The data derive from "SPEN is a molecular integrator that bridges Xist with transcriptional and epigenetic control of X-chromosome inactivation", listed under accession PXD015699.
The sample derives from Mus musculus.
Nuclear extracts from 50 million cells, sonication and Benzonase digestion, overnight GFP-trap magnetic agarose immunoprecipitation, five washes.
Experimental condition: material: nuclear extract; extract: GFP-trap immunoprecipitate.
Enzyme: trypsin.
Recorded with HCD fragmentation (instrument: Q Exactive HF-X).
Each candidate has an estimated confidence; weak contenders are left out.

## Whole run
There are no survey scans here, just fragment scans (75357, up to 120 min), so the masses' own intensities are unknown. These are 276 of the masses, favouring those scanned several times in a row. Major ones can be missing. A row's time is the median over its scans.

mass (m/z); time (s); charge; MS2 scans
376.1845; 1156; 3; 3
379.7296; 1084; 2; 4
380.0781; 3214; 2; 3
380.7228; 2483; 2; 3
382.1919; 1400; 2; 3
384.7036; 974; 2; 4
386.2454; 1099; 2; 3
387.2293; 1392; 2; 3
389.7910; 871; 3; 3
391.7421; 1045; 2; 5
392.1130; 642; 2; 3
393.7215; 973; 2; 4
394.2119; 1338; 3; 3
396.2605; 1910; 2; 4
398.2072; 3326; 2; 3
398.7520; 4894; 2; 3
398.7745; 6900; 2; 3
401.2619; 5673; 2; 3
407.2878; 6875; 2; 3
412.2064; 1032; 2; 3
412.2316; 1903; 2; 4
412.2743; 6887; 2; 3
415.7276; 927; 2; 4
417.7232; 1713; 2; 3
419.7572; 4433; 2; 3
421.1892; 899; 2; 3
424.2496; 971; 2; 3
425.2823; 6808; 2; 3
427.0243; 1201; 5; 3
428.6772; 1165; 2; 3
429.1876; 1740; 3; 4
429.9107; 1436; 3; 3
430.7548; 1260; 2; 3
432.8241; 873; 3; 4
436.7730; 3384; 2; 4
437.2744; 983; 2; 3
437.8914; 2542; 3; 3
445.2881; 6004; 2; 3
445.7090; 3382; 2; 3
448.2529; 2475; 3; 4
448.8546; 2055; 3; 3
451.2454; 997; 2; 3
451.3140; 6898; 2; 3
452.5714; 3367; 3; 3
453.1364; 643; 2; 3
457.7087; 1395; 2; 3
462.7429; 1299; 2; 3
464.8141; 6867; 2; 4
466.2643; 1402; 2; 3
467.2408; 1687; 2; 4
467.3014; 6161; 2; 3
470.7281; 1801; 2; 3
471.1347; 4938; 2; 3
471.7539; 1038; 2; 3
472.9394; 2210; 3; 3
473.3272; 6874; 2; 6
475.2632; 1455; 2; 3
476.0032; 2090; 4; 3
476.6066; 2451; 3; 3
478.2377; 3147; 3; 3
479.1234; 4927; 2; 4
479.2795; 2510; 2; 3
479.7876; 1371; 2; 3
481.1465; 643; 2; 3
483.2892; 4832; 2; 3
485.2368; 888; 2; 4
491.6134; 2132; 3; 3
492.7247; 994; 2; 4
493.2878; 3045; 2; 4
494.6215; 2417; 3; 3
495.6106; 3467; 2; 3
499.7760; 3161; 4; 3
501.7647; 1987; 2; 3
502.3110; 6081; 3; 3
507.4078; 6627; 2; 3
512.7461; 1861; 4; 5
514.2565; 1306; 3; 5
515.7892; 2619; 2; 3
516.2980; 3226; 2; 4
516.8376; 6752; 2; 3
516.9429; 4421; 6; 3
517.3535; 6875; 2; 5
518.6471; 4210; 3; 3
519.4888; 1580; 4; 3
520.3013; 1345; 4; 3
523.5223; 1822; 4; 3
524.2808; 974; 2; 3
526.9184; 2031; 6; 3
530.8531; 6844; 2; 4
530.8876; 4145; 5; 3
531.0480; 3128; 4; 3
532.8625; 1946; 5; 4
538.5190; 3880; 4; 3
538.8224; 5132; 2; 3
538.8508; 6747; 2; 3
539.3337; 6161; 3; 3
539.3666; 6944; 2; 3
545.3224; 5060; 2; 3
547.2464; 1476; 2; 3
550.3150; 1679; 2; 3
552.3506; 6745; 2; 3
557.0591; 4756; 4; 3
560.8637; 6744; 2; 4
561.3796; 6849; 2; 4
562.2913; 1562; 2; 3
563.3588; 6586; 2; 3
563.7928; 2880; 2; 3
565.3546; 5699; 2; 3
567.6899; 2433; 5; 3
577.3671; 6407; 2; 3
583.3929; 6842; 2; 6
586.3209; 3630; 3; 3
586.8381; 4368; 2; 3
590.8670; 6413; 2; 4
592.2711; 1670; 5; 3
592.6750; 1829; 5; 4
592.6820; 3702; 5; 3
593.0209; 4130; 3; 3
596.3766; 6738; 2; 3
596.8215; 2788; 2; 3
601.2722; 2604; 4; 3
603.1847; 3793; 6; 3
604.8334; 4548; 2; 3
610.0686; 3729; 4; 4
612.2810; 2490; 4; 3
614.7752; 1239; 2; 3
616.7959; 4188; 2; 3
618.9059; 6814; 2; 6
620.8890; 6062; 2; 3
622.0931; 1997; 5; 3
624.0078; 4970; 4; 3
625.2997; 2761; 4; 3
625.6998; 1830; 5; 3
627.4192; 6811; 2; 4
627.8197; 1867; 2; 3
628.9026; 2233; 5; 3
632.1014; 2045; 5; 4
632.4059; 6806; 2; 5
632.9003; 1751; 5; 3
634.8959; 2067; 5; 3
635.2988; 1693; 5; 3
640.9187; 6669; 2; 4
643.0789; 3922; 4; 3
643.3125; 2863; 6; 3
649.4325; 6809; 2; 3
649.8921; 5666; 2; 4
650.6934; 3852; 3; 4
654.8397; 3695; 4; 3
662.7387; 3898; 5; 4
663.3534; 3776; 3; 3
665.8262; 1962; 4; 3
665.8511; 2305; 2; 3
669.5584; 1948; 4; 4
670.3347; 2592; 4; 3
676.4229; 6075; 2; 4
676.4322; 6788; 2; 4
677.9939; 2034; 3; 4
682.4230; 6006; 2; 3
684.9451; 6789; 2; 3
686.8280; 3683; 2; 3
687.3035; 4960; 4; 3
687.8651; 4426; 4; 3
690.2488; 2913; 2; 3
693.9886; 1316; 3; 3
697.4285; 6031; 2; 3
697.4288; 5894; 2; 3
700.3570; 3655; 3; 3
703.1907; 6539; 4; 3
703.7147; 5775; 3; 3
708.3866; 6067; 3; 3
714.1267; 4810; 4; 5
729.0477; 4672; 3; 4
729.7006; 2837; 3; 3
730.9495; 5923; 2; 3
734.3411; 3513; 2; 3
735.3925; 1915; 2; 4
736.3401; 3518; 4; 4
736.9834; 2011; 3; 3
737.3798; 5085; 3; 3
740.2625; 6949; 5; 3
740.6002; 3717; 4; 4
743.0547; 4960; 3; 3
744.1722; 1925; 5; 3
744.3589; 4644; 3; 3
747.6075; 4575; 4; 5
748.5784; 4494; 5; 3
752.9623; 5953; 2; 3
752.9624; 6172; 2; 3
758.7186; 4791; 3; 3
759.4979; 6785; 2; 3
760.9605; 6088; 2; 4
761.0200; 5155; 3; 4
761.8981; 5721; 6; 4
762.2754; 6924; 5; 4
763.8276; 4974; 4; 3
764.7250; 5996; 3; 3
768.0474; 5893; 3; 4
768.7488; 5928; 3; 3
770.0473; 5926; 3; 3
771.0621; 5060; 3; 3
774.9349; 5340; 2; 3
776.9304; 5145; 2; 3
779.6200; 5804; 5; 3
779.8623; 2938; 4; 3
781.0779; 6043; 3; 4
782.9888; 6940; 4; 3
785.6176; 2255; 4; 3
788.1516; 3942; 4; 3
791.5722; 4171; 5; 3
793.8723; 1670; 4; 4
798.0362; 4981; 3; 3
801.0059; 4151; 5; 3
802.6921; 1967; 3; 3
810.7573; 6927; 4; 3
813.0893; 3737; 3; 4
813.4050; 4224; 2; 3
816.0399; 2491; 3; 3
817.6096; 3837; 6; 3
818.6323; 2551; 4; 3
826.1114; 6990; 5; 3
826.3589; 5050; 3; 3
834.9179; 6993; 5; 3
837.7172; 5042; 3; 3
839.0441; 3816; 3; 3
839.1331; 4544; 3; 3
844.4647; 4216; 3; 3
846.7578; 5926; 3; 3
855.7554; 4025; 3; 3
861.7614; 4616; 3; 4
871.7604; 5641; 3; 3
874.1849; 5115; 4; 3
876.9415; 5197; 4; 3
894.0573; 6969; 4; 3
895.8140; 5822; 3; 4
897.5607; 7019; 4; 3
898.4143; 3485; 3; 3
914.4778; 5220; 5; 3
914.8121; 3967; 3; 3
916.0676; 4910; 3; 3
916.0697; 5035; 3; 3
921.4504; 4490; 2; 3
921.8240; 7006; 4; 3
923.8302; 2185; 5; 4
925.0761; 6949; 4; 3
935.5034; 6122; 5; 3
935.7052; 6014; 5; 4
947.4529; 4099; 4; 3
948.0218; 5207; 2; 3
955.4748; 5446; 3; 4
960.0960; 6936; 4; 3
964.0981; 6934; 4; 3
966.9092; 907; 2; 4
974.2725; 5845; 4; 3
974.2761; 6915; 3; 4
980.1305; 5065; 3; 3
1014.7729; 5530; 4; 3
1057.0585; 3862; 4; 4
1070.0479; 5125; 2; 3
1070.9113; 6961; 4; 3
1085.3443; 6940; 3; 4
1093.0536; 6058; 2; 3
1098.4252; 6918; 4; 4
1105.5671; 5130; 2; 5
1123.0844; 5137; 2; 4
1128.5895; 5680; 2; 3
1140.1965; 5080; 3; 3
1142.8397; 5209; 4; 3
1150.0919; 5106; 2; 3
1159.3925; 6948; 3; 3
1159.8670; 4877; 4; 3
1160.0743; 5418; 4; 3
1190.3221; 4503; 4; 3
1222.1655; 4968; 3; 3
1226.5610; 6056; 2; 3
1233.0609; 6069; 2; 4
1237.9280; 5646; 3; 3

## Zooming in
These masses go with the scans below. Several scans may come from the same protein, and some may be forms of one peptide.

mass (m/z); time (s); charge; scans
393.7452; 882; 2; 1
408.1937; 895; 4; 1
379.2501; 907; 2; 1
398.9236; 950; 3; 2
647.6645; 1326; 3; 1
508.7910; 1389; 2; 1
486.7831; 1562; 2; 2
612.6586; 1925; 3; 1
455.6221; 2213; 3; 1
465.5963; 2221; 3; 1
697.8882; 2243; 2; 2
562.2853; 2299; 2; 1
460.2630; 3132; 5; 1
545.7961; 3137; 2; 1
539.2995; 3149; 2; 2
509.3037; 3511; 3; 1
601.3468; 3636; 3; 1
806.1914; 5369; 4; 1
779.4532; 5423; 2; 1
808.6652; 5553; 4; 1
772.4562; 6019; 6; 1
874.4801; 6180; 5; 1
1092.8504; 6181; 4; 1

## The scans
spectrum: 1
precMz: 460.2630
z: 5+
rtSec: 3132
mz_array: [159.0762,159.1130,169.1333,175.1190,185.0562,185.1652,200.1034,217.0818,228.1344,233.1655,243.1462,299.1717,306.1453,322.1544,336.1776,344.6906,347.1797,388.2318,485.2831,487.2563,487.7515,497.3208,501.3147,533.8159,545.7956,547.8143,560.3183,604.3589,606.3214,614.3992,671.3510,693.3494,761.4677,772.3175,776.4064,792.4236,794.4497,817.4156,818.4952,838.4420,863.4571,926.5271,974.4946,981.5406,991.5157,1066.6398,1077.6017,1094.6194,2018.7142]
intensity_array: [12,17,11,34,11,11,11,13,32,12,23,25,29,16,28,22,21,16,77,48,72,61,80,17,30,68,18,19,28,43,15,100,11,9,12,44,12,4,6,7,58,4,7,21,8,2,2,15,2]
Call: KKPAGPSVSELIVQAVSSSKER
Probability: 90%
Source protein: Histone H1.1 (H1-1, P43275)
Assigned peaks: 175.1190 y1 | 606.3214 y5 | 693.3494 y6 | 347.1797 y6++ | 792.4236 y7 | 863.4571 y8 | 991.5157 y9 | 545.7956 y10++ | 981.5406 b10 | 1094.6194 b11 | 547.8143 b11++ | 604.3589 b12++ | 974.4946 y9-NH3 | 487.2563 y9-H2O++ | 487.7515 y9-NH3++ | 1077.6017 b11-NH3 | 200.1034 int QA | 217.0818 int SE | 228.1344 int VQ | 299.1717 int VQA

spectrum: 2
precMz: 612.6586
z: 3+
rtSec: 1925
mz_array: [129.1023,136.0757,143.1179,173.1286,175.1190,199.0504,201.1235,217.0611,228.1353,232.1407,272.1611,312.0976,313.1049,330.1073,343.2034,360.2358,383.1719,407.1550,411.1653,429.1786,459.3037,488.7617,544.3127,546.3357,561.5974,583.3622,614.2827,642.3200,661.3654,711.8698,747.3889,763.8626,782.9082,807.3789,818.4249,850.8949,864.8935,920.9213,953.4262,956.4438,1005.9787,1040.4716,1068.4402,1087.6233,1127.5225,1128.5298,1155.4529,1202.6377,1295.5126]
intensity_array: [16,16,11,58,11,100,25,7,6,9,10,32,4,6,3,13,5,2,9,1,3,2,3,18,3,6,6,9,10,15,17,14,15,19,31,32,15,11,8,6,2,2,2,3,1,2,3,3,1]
Call: SLAAAGYDVEKNNSRIK
Probability: 90%
Source protein: Histone H1.1 (H1-1, P43275)
Assigned peaks: 1087.6233 y9 | 544.3127 y9++ | 1202.6377 y10 | 711.8698 y12++ | 747.3889 y13++ | 782.9082 y14++ | 818.4249 y15++ | 201.1235 b2 | 272.1611 b3 | 129.1023 y1-H2O | 173.1286 a2 | 407.1550 int AGYD | 136.0757 imm. Y

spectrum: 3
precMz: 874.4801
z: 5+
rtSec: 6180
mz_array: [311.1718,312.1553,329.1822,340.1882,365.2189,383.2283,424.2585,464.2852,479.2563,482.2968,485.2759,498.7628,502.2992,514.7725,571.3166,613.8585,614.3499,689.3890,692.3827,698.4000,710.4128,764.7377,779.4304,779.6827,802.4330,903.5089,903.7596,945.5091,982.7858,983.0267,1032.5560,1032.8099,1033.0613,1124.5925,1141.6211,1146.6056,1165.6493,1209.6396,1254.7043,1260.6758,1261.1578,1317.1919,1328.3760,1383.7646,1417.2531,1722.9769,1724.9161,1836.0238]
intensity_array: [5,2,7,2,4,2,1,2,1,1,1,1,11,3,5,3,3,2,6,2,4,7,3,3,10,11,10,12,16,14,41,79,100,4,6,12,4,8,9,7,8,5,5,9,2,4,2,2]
Call: LQSLSDDLRLLPALTVLDIHDNQLTSLPSAIRELDNLQK
Probability: 90%
Source protein: Leucine-rich repeat-containing protein 40 (Lrrc40, Q9CRC8)
Assigned peaks: 502.2992 y4 | 1383.7646 y12 | 692.3827 y12++ | 1146.6056 y20++ | 764.7377 y20+++ | 802.4330 y21+++ | 1317.1919 y23++ | 1417.2531 y25++ | 329.1822 b3 | 514.7725 b9++ | 1141.6211 b10 | 571.3166 b10++ | 1254.7043 b11 | 485.2759 y4-NH3 | 311.1718 b3-H2O | 312.1553 b3-NH3 | 424.2585 b4-H2O | 1124.5925 b10-NH3 | 383.2283 int PALT | 482.2968 int PALTV

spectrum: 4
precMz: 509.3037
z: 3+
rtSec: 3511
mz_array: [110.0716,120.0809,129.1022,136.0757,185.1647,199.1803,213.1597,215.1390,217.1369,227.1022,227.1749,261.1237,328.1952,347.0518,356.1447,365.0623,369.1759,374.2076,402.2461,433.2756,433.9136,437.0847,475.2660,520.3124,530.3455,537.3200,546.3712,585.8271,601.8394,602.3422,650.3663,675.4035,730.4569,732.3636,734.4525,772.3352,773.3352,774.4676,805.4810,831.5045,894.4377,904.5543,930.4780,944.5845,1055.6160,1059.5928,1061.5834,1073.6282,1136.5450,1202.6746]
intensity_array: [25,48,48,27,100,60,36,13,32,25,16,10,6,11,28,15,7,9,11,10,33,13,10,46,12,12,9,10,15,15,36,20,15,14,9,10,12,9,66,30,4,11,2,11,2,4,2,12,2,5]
Call: ILPEEITSLKNLR
Probability: 99%
Source protein: Leucine-rich repeat-containing protein 40 (Lrrc40, Q9CRC8)
Assigned peaks: 402.2461 y3 | 530.3455 y4 | 730.4569 y6 | 831.5045 y7 | 944.5845 y8 | 1073.6282 y9 | 537.3200 y9++ | 1202.6746 y10 | 601.8394 y10++ | 650.3663 y11++ | 433.9136 y11+++ | 227.1749 b2 | 1055.6160 y9-H2O | 199.1803 a2 | 356.1447 int PEE | 602.3422 y10++ isotope

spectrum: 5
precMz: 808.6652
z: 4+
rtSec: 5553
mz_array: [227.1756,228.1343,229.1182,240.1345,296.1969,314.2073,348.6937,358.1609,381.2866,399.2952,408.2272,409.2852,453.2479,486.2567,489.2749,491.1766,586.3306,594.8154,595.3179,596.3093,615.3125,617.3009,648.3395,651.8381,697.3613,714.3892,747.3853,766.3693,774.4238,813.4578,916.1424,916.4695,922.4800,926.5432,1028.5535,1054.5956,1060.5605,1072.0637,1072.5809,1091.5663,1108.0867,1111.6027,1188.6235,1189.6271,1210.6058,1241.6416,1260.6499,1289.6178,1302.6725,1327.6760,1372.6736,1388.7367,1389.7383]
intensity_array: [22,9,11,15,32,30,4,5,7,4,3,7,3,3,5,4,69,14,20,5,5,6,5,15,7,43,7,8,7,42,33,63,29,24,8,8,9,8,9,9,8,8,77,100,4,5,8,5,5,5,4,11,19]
Call: LDEKPETFESLVAKLNDAERELAEISER
Probability: 90%
Source protein: Solute carrier family 4 (anion exchanger), member 1, adaptor protein (Slc4a1ap, E9PX68)
Assigned peaks: 1302.6725 y11 | 651.8381 y11++ | 766.3693 y13++ | 922.4800 y16++ | 615.3125 y16+++ | 648.3395 y17+++ | 1028.5535 y18++ | 1072.0637 y19++ | 1260.6499 y22++ | 916.1424 y24+++ | 229.1182 b2 | 358.1609 b3 | 486.2567 b4 | 1289.6178 b11 | 916.4695 y24+++ isotope

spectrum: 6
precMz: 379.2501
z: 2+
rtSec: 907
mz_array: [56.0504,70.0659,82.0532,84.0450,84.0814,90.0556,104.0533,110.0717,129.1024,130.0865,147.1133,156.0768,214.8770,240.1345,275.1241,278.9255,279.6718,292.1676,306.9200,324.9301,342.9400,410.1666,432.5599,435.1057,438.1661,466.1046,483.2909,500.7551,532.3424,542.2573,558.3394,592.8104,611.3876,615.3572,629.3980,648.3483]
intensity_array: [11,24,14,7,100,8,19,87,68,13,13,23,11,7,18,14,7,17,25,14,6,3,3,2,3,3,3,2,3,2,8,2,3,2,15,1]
Call: KPAVSKK
Probability: 55%
Next best: KPVGKTK 15%; something unlisted 30%
Another sequence also explains some of the peaks.
Source protein: Histone H1.1 (H1-1, P43275), if the peptide is right
Assigned peaks for the first candidate: 147.1133 y1 | 532.3424 y5 | 629.3980 y6 | 483.2909 b5 | 611.3876 b6 | 129.1024 y1-H2O | 130.0865 y1-NH3 | 70.0659 imm. P | 84.0814 imm. K-NH3

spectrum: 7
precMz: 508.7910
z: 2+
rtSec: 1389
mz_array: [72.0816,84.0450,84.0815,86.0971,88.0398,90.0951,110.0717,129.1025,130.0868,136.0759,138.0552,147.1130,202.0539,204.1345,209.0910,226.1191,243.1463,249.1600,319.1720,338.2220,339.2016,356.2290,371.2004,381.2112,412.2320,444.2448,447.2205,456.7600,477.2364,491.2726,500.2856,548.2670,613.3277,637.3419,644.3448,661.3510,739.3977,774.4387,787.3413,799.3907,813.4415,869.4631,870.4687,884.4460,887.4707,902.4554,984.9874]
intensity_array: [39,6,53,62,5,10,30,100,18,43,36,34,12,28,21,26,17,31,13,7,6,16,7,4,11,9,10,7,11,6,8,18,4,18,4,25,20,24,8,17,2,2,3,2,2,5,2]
Call: NKLLTGADGK
Probability: 99%
Source protein: Kinetochore protein Nuf2 (Nuf2, Q99P69)
Assigned peaks: 147.1130 y1 | 204.1345 y2 | 447.2205 y5 | 548.2670 y6 | 661.3510 y7 | 774.4387 y8 | 243.1463 b2 | 356.2290 b3 | 813.4415 b8 | 870.4687 b9 | 129.1025 y1-H2O | 130.0868 y1-NH3 | 226.1191 b2-NH3 | 338.2220 b3-H2O | 339.2016 b3-NH3 | 84.0815 imm. K-NH3 | 86.0971 imm. L/I | 88.0398 imm. D

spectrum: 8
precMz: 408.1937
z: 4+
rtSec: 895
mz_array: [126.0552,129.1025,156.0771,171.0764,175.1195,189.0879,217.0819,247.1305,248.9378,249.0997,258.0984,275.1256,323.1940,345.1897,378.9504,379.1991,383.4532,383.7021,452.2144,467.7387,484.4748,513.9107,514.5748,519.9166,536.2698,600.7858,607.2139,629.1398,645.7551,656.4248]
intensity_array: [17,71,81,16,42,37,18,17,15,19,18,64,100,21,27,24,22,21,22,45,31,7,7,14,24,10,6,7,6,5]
Call: no reliable match

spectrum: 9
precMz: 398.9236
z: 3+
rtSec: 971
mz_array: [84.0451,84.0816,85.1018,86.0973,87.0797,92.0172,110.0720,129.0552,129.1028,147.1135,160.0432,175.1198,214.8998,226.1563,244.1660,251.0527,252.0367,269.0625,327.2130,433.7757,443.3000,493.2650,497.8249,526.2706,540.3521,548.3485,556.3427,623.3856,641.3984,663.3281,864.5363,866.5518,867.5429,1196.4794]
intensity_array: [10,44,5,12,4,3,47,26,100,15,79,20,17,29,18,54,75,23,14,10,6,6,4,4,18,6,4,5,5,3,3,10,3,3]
Call: VTKPKTPAKPK
Probability: 90%
Source protein: Histone H1.1 (H1-1, P43275)
Assigned peaks: 147.1135 y1 | 244.1660 y2 | 443.3000 y4 | 540.3521 y5 | 641.3984 y6 | 866.5518 y8 | 433.7757 y8++ | 497.8249 y9++ | 548.3485 y10++ | 129.1028 y1-H2O | 226.1563 y2-H2O | 623.3856 y6-H2O | 84.0816 imm. K-NH3

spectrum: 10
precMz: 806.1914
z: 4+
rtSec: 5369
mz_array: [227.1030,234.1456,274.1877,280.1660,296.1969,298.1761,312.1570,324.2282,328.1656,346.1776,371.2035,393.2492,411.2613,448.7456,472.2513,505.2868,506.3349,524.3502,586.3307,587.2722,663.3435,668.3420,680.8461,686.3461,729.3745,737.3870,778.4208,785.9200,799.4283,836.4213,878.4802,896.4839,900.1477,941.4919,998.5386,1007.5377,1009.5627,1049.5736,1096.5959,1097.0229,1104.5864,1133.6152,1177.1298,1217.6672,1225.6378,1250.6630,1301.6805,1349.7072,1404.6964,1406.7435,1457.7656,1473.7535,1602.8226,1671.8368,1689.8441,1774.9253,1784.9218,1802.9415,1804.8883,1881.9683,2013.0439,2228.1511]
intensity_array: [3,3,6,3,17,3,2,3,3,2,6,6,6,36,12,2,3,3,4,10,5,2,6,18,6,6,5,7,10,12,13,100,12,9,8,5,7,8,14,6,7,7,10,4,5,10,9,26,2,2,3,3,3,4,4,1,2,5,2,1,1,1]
Call: ISLPLPTFSSLNLRETNLESLPLVDTHSK
Probability: 99%
Source protein: Vimentin (Vim, P20152)
Assigned peaks: 234.1456 y2 | 371.2035 y3 | 472.2513 y4 | 587.2722 y5 | 686.3461 y6 | 799.4283 y7 | 896.4839 y8 | 448.7456 y8++ | 1009.5627 y9 | 505.2868 y9++ | 1096.5959 y10 | 1225.6378 y11 | 1133.6152 y20++ | 1177.1298 y21++ | 1250.6630 y22++ | 1349.7072 y24++ | 900.1477 y24+++ | 411.2613 b4 | 524.3502 b5 | 668.3420 y6-H2O | 878.4802 y8-H2O | 296.1969 b3-H2O | 393.2492 b4-H2O | 506.3349 b5-H2O | 280.1660 int SLP-H2O | 298.1761 int SLP | 324.2282 int LPL | 328.1656 int PTF-H2O | 346.1776 int PTF | 663.3435 int PLVDTH

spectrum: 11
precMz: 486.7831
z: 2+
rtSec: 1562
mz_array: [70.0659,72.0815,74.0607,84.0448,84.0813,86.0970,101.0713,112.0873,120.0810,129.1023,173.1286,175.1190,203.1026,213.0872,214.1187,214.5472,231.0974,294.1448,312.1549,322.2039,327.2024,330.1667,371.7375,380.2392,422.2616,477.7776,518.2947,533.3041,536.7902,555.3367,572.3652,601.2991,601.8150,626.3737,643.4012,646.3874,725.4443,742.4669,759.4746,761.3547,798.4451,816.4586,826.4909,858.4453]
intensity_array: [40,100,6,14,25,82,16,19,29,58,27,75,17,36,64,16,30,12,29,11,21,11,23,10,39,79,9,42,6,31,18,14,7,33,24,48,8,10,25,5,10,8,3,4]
Call: ETVAGALRR
Probability: 99%
Source protein: CD2 antigen cytoplasmic tail-binding protein 2 (Cd2bp2, Q9CWK3)
Assigned peaks: 175.1190 y1 | 572.3652 y5 | 643.4012 y6 | 322.2039 y6++ | 742.4669 y7 | 371.7375 y7++ | 422.2616 y8++ | 231.0974 b2 | 330.1667 b3 | 798.4451 b8 | 555.3367 y5-NH3 | 626.3737 y6-NH3 | 725.4443 y7-NH3 | 826.4909 y8-NH3 | 213.0872 b2-H2O | 312.1549 b3-H2O | 203.1026 a2 | 477.7776 p-H2O++ | 72.0815 imm. V | 74.0607 imm. T | 84.0448 imm. E-H2O | 86.0970 imm. L/I | 112.0873 imm. R-NH3

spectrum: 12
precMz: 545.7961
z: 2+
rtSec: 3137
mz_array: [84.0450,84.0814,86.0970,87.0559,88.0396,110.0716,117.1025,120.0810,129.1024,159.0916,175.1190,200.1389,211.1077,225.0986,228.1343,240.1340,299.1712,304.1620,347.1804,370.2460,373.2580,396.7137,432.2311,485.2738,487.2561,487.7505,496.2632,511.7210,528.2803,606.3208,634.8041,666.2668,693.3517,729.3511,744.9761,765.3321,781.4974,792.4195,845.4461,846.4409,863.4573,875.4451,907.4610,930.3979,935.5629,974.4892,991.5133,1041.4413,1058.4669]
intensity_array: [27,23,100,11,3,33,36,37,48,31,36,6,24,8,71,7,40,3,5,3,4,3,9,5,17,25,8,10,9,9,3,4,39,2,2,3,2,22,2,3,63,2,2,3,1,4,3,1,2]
Against scan 1, this peptide measures about 1206.70 Da lighter. Shared peaks include scan 1's y1, y5, y6, y6++, y7, y8 and y9.
Call: VQAVSSSKER
Probability: 99%
Source protein: Histone H1.1 (H1-1, P43275)
Assigned peaks: 175.1190 y1 | 304.1620 y2 | 606.3208 y5 | 693.3517 y6 | 347.1804 y6++ | 792.4195 y7 | 396.7137 y7++ | 863.4573 y8 | 432.2311 y8++ | 991.5133 y9 | 496.2632 y9++ | 228.1343 b2 | 299.1712 b3 | 485.2738 b5 | 845.4461 y8-H2O | 974.4892 y9-NH3 | 487.2561 y9-H2O++ | 487.7505 y9-NH3++ | 211.1077 b2-NH3 | 200.1389 a2 | 84.0450 imm. E-H2O | 84.0814 imm. K-NH3

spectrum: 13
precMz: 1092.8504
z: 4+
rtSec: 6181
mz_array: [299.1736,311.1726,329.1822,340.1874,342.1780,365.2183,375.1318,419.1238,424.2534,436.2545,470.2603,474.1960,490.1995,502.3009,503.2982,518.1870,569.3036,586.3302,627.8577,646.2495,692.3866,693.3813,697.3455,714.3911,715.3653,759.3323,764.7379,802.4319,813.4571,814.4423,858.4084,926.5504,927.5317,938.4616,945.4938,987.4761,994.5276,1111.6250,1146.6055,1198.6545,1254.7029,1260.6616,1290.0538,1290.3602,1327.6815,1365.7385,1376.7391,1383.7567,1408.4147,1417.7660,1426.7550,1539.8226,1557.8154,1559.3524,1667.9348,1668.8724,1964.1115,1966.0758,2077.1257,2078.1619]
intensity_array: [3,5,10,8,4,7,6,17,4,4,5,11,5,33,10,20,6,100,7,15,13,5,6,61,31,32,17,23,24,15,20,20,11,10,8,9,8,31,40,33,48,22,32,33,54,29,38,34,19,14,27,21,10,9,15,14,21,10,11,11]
Same neutral mass as scan 3, at another charge and at about the same time. The peaks in common include that scan's b3, b11, y4, y12, y12++, y20++, y20+++ and y21+++.
Call: LQSLSDDLRLLPALTVLDIHDNQLTSLPSAIRELDNLQK
Probability: 60%
Next best: something unlisted 40%
Source protein: Leucine-rich repeat-containing protein 40 (Lrrc40, Q9CRC8), if the peptide is right
Assigned peaks: 502.3009 y4 | 1383.7567 y12 | 692.3866 y12++ | 1146.6055 y20++ | 764.7379 y20+++ | 802.4319 y21+++ | 1260.6616 y22++ | 329.1822 b3 | 1254.7029 b11 | 627.8577 b11++ | 1964.1115 b18 | 1111.6250 y9-NH3 | 1365.7385 y12-H2O | 311.1726 b3-H2O | 424.2534 b4-H2O

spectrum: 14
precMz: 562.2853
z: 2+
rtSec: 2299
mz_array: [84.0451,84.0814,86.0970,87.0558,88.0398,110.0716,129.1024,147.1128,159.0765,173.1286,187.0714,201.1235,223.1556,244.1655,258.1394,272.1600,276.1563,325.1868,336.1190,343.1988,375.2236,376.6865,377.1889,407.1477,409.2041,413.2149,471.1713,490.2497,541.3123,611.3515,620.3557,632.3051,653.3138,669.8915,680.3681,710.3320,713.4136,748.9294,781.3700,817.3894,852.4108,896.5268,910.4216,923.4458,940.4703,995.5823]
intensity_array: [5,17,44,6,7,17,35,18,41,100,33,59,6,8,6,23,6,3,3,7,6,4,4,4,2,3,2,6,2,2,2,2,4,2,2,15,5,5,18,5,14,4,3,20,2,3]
Against scan 2, the neutral mass is about 712.40 Da lighter. Recurring here: scan 2's b2 and b3. Moved by the same mass: that scan's y9 to 375.2236 (y3 here), y10 to 490.2497 (y4 here).
Call: SLAAAGYDVEK
Probability: 99%
Source protein: Histone H1.1 (H1-1, P43275)
Assigned peaks: 147.1128 y1 | 276.1563 y2 | 375.2236 y3 | 490.2497 y4 | 653.3138 y5 | 710.3320 y6 | 781.3700 y7 | 852.4108 y8 | 923.4458 y9 | 201.1235 b2 | 272.1600 b3 | 343.1988 b4 | 129.1024 y1-H2O | 325.1868 b4-H2O | 173.1286 a2 | 244.1655 a3 | 336.1190 int GYD | 84.0451 imm. E-H2O | 84.0814 imm. K-NH3 | 86.0970 imm. L/I | 88.0398 imm. D

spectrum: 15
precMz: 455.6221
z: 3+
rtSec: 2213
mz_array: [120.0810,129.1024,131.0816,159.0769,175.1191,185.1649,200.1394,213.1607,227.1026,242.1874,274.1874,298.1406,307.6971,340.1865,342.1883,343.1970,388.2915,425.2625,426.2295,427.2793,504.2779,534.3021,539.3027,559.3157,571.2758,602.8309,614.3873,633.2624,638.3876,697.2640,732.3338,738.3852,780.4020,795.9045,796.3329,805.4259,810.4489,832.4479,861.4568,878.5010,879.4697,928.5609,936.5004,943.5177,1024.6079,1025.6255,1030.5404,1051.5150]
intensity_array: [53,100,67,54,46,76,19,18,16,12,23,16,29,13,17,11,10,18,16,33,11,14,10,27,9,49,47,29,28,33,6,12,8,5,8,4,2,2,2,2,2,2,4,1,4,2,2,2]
Call: LVKPAEIPELKK
Probability: 90%
Source protein: Solute carrier family 4 (anion exchanger), member 1, adaptor protein (Slc4a1ap, E9PX68)
Assigned peaks: 388.2915 y3 | 614.3873 y5 | 307.6971 y5++ | 1024.6079 y9 | 213.1607 b2 | 638.3876 b6 | 129.1024 y1-H2O | 185.1649 a2 | 298.1406 int PAE | 340.1865 int EIP

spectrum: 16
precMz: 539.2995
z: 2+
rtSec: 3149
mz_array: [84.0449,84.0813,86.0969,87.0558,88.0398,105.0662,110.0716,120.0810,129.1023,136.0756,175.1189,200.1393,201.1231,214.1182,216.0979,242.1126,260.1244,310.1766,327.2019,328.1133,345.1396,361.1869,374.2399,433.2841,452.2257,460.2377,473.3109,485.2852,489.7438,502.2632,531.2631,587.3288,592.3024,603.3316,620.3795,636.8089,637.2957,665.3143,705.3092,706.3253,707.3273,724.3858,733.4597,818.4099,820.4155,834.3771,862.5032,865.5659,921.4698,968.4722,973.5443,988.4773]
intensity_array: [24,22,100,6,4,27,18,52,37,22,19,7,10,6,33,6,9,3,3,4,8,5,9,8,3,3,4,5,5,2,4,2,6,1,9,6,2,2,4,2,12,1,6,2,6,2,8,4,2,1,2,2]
Call: SQEIFVNLK
Probability: 99%
Source protein: Kinetochore protein Nuf2 (Nuf2, Q99P69)
Assigned peaks: 374.2399 y3 | 473.3109 y4 | 620.3795 y5 | 733.4597 y6 | 862.5032 y7 | 216.0979 b2 | 345.1396 b3 | 818.4099 b7 | 129.1023 y1-H2O | 973.5443 y8-NH3 | 328.1133 b3-NH3 | 214.1182 int VN | 327.2019 int VNL | 361.1869 int FVN | 84.0449 imm. E-H2O | 84.0813 imm. K-NH3 | 86.0969 imm. L/I | 87.0558 imm. N | 120.0810 imm. F

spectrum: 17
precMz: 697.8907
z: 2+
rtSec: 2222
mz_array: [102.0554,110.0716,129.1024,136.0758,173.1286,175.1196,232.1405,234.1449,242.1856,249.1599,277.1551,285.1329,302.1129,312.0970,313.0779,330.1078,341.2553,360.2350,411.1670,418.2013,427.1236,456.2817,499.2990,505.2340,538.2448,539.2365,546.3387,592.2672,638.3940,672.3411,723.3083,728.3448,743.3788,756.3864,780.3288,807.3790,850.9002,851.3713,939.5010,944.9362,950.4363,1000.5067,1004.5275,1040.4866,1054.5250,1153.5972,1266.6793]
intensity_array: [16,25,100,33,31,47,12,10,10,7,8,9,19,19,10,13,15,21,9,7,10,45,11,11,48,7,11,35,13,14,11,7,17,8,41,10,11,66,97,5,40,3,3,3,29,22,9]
Call: KLVDPVAAAGGPGSR
Probability: 99%
Source protein: CD2 antigen cytoplasmic tail-binding protein 2 (Cd2bp2, Q9CWK3)
Assigned peaks: 175.1196 y1 | 672.3411 y8 | 743.3788 y9 | 939.5010 y11 | 1054.5250 y12 | 1153.5972 y13 | 1266.6793 y14 | 242.1856 b2 | 341.2553 b3 | 456.2817 b4

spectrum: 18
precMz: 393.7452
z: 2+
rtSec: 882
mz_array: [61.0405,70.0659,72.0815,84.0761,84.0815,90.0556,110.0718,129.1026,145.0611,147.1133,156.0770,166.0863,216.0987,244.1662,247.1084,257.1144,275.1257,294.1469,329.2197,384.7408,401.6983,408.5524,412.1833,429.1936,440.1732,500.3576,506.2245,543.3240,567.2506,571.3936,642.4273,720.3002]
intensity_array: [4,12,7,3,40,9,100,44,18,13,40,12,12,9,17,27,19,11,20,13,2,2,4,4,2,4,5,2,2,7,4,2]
Call: SGAAKKPK
Probability: 99%
Source protein: Histone H1.1 (H1-1, P43275)
Assigned peaks: 147.1133 y1 | 244.1662 y2 | 500.3576 y4 | 571.3936 y5 | 642.4273 y6 | 145.0611 b2 | 216.0987 b3 | 543.3240 b6 | 129.1026 y1-H2O | 384.7408 p-H2O++ | 70.0659 imm. P | 84.0815 imm. K-NH3

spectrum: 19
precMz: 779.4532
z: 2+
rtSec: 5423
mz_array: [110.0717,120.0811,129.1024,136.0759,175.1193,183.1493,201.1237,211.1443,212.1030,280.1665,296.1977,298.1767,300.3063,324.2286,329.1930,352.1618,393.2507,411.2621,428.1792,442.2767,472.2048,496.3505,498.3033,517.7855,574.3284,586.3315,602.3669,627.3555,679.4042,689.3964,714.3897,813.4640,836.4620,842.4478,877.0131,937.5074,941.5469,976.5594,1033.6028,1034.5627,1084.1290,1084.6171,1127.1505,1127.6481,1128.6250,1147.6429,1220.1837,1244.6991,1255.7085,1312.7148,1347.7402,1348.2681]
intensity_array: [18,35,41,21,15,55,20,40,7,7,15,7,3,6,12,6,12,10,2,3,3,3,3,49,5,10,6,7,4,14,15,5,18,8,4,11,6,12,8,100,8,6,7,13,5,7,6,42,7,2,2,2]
Call: ISLPLPTFSSLNLR
Probability: 99%
Source protein: Vimentin (Vim, P20152)
Assigned peaks: 175.1193 y1 | 602.3669 y5 | 689.3964 y6 | 836.4620 y7 | 937.5074 y8 | 1034.5627 y9 | 517.7855 y9++ | 1147.6429 y10 | 574.3284 y10++ | 1244.6991 y11 | 679.4042 y12++ | 201.1237 b2 | 411.2621 b4 | 498.3033 y4-NH3 | 714.3897 y13-NH3++ | 296.1977 b3-H2O | 393.2507 b4-H2O | 183.1493 int LP-CO | 211.1443 int LP | 280.1665 int SLP-H2O | 298.1767 int SLP | 324.2286 int LPL | 120.0811 imm. F

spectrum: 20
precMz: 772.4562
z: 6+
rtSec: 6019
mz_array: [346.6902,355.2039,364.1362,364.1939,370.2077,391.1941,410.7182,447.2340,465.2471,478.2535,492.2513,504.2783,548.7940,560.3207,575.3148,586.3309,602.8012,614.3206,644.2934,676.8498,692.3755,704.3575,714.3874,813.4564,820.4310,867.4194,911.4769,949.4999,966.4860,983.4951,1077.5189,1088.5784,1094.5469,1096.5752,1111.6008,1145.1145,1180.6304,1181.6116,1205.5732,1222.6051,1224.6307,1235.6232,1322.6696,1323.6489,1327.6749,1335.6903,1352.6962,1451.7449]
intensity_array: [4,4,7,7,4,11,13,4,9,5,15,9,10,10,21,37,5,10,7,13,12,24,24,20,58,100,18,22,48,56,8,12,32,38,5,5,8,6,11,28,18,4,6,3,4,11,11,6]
Call: none found

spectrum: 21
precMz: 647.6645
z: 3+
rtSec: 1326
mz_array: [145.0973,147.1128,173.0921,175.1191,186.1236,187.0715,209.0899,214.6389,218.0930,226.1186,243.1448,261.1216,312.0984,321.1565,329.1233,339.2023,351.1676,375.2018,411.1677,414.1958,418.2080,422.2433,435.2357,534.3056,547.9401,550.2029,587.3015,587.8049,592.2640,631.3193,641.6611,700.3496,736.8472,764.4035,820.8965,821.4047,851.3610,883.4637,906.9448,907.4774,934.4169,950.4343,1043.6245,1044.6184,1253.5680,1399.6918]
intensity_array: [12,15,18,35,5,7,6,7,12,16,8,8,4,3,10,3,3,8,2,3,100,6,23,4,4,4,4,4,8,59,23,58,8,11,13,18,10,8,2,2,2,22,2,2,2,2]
Call: EGLNKPESNEQRQNGLK
Probability: 90%
Source protein: Actin-related protein 8 (Actr8, Q8R2S9)
Assigned peaks: 147.1128 y1 | 422.2433 y7++ | 587.3015 y10++ | 1399.6918 y12 | 700.3496 y12++ | 764.4035 y13++ | 187.0715 b2 | 414.1958 b4 | 641.6611 p-H2O+++ | 587.8049 y10++ isotope

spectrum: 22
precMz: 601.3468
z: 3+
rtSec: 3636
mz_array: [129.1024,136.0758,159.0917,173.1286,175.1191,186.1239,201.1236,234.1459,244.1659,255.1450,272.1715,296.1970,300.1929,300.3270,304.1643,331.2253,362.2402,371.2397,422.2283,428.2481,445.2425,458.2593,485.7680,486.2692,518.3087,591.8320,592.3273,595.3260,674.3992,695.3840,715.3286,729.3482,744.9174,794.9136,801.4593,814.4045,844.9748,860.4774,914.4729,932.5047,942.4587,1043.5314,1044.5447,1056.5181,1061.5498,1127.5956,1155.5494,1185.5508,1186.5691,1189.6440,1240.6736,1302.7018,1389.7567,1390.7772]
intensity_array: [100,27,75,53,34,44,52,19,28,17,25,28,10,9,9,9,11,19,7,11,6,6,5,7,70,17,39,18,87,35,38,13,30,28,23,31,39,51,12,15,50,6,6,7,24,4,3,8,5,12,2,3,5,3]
Call: LSLVSLKEVEDNLKSK
Probability: 99%
Source protein: Kinetochore protein Nuf2 (Nuf2, Q99P69)
Assigned peaks: 234.1459 y2 | 362.2402 y3 | 932.5047 y8 | 1061.5498 y9 | 1189.6440 y10 | 595.3260 y10++ | 1389.7567 y12 | 695.3840 y12++ | 744.9174 y13++ | 801.4593 y14++ | 844.9748 y15++ | 201.1236 b2 | 129.1024 y1-H2O | 1043.5314 y9-H2O | 296.1970 b3-H2O | 173.1286 a2 | 300.1929 int SLV | 458.2593 int SLKE
Looks chimeric with: NVSREEVQWGVFVPR [z=3] - 175.1191 y1 | 272.1715 y2 | 371.2397 y3 | 518.3087 y4 | 674.3992 y6 | 814.4045 b7 | 860.4774 y7 | 942.4587 b8

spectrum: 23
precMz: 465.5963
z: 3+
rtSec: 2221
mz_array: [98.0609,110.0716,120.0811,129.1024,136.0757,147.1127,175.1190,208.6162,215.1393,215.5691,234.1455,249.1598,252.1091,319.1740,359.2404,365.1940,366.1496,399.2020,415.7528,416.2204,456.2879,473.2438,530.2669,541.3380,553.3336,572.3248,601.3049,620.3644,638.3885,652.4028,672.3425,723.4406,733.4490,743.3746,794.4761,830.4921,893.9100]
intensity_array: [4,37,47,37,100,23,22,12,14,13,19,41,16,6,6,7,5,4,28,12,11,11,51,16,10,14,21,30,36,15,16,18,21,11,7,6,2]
The same neutral mass as scan 17, at another charge and at about the same time. Shared peaks include scan 17's y1, y8 and y9.
Call: KLVDPVAAAGGPGSR
Probability: 99%
Source protein: CD2 antigen cytoplasmic tail-binding protein 2 (Cd2bp2, Q9CWK3)
Assigned peaks: 175.1190 y1 | 319.1740 y3 | 416.2204 y4 | 208.6162 y4++ | 473.2438 y5 | 530.2669 y6 | 601.3049 y7 | 672.3425 y8 | 743.3746 y9 | 553.3336 b5 | 652.4028 b6 | 723.4406 b7 | 794.4761 b8 | 399.2020 y4-NH3

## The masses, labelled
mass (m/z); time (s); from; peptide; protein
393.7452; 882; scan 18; SGAAKKPK; H1-1
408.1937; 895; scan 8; unlabelled; -
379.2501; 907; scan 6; KPAVSKK (uncertain); H1-1, if the peptide is right
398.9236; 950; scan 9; VTKPKTPAKPK; H1-1
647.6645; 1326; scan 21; EGLNKPESNEQRQNGLK; Actr8
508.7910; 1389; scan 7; NKLLTGADGK; Nuf2
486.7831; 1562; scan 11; ETVAGALRR; Cd2bp2
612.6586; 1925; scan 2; SLAAAGYDVEKNNSRIK; H1-1
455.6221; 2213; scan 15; LVKPAEIPELKK; Slc4a1ap
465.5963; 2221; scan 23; KLVDPVAAAGGPGSR; Cd2bp2
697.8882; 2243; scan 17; KLVDPVAAAGGPGSR; Cd2bp2
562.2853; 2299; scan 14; SLAAAGYDVEK; H1-1
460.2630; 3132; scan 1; KKPAGPSVSELIVQAVSSSKER; H1-1
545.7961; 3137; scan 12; VQAVSSSKER; H1-1
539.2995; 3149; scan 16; SQEIFVNLK; Nuf2
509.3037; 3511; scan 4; ILPEEITSLKNLR; Lrrc40
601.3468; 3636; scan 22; LSLVSLKEVEDNLKSK; Nuf2
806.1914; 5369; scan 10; ISLPLPTFSSLNLRETNLESLPLVDTHSK; Vim
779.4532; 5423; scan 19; ISLPLPTFSSLNLR; Vim
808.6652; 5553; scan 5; LDEKPETFESLVAKLNDAERELAEISER; Slc4a1ap
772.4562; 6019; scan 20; unlabelled; -
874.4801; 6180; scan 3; LQSLSDDLRLLPALTVLDIHDNQLTSLPSAIRELDNLQK; Lrrc40
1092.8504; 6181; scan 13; LQSLSDDLRLLPALTVLDIHDNQLTSLPSAIRELDNLQK (uncertain); Lrrc40, if the peptide is right

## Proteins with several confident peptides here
- Scans 1, 2, 9, 12, 14 and 18: 6 peptides of Histone H1.1 (H1-1, P43275). These scans cover residues 35-56, 67-83, 129-136 and 196-206 of its 213 residues. Scan 6 may belong here too.
- Scans 3 and 4: 2 peptides of Leucine-rich repeat-containing protein 40 (Lrrc40, Q9CRC8). These scans cover residues 94-132 and 142-154 of its 602 residues. Scan 13 may belong here too.
- Scans 5 and 15: 2 peptides of Solute carrier family 4 (anion exchanger), member 1, adaptor protein (Slc4a1ap, E9PX68). These scans cover residues 438-465 and 523-534 of its 744 residues.
- Scans 7, 16 and 22: 3 peptides of Kinetochore protein Nuf2 (Nuf2, Q99P69). These scans cover residues 20-29, 228-243 and 419-427 of its 463 residues.
- Scans 10 and 19: 2 peptides of Vimentin (Vim, P20152). These scans cover residues 411-439 of its 466 residues.
- Scans 11, 17 and 23: 2 peptides of CD2 antigen cytoplasmic tail-binding protein 2 (Cd2bp2, Q9CWK3). These scans cover residues 26-40 and 168-176 of its 342 residues.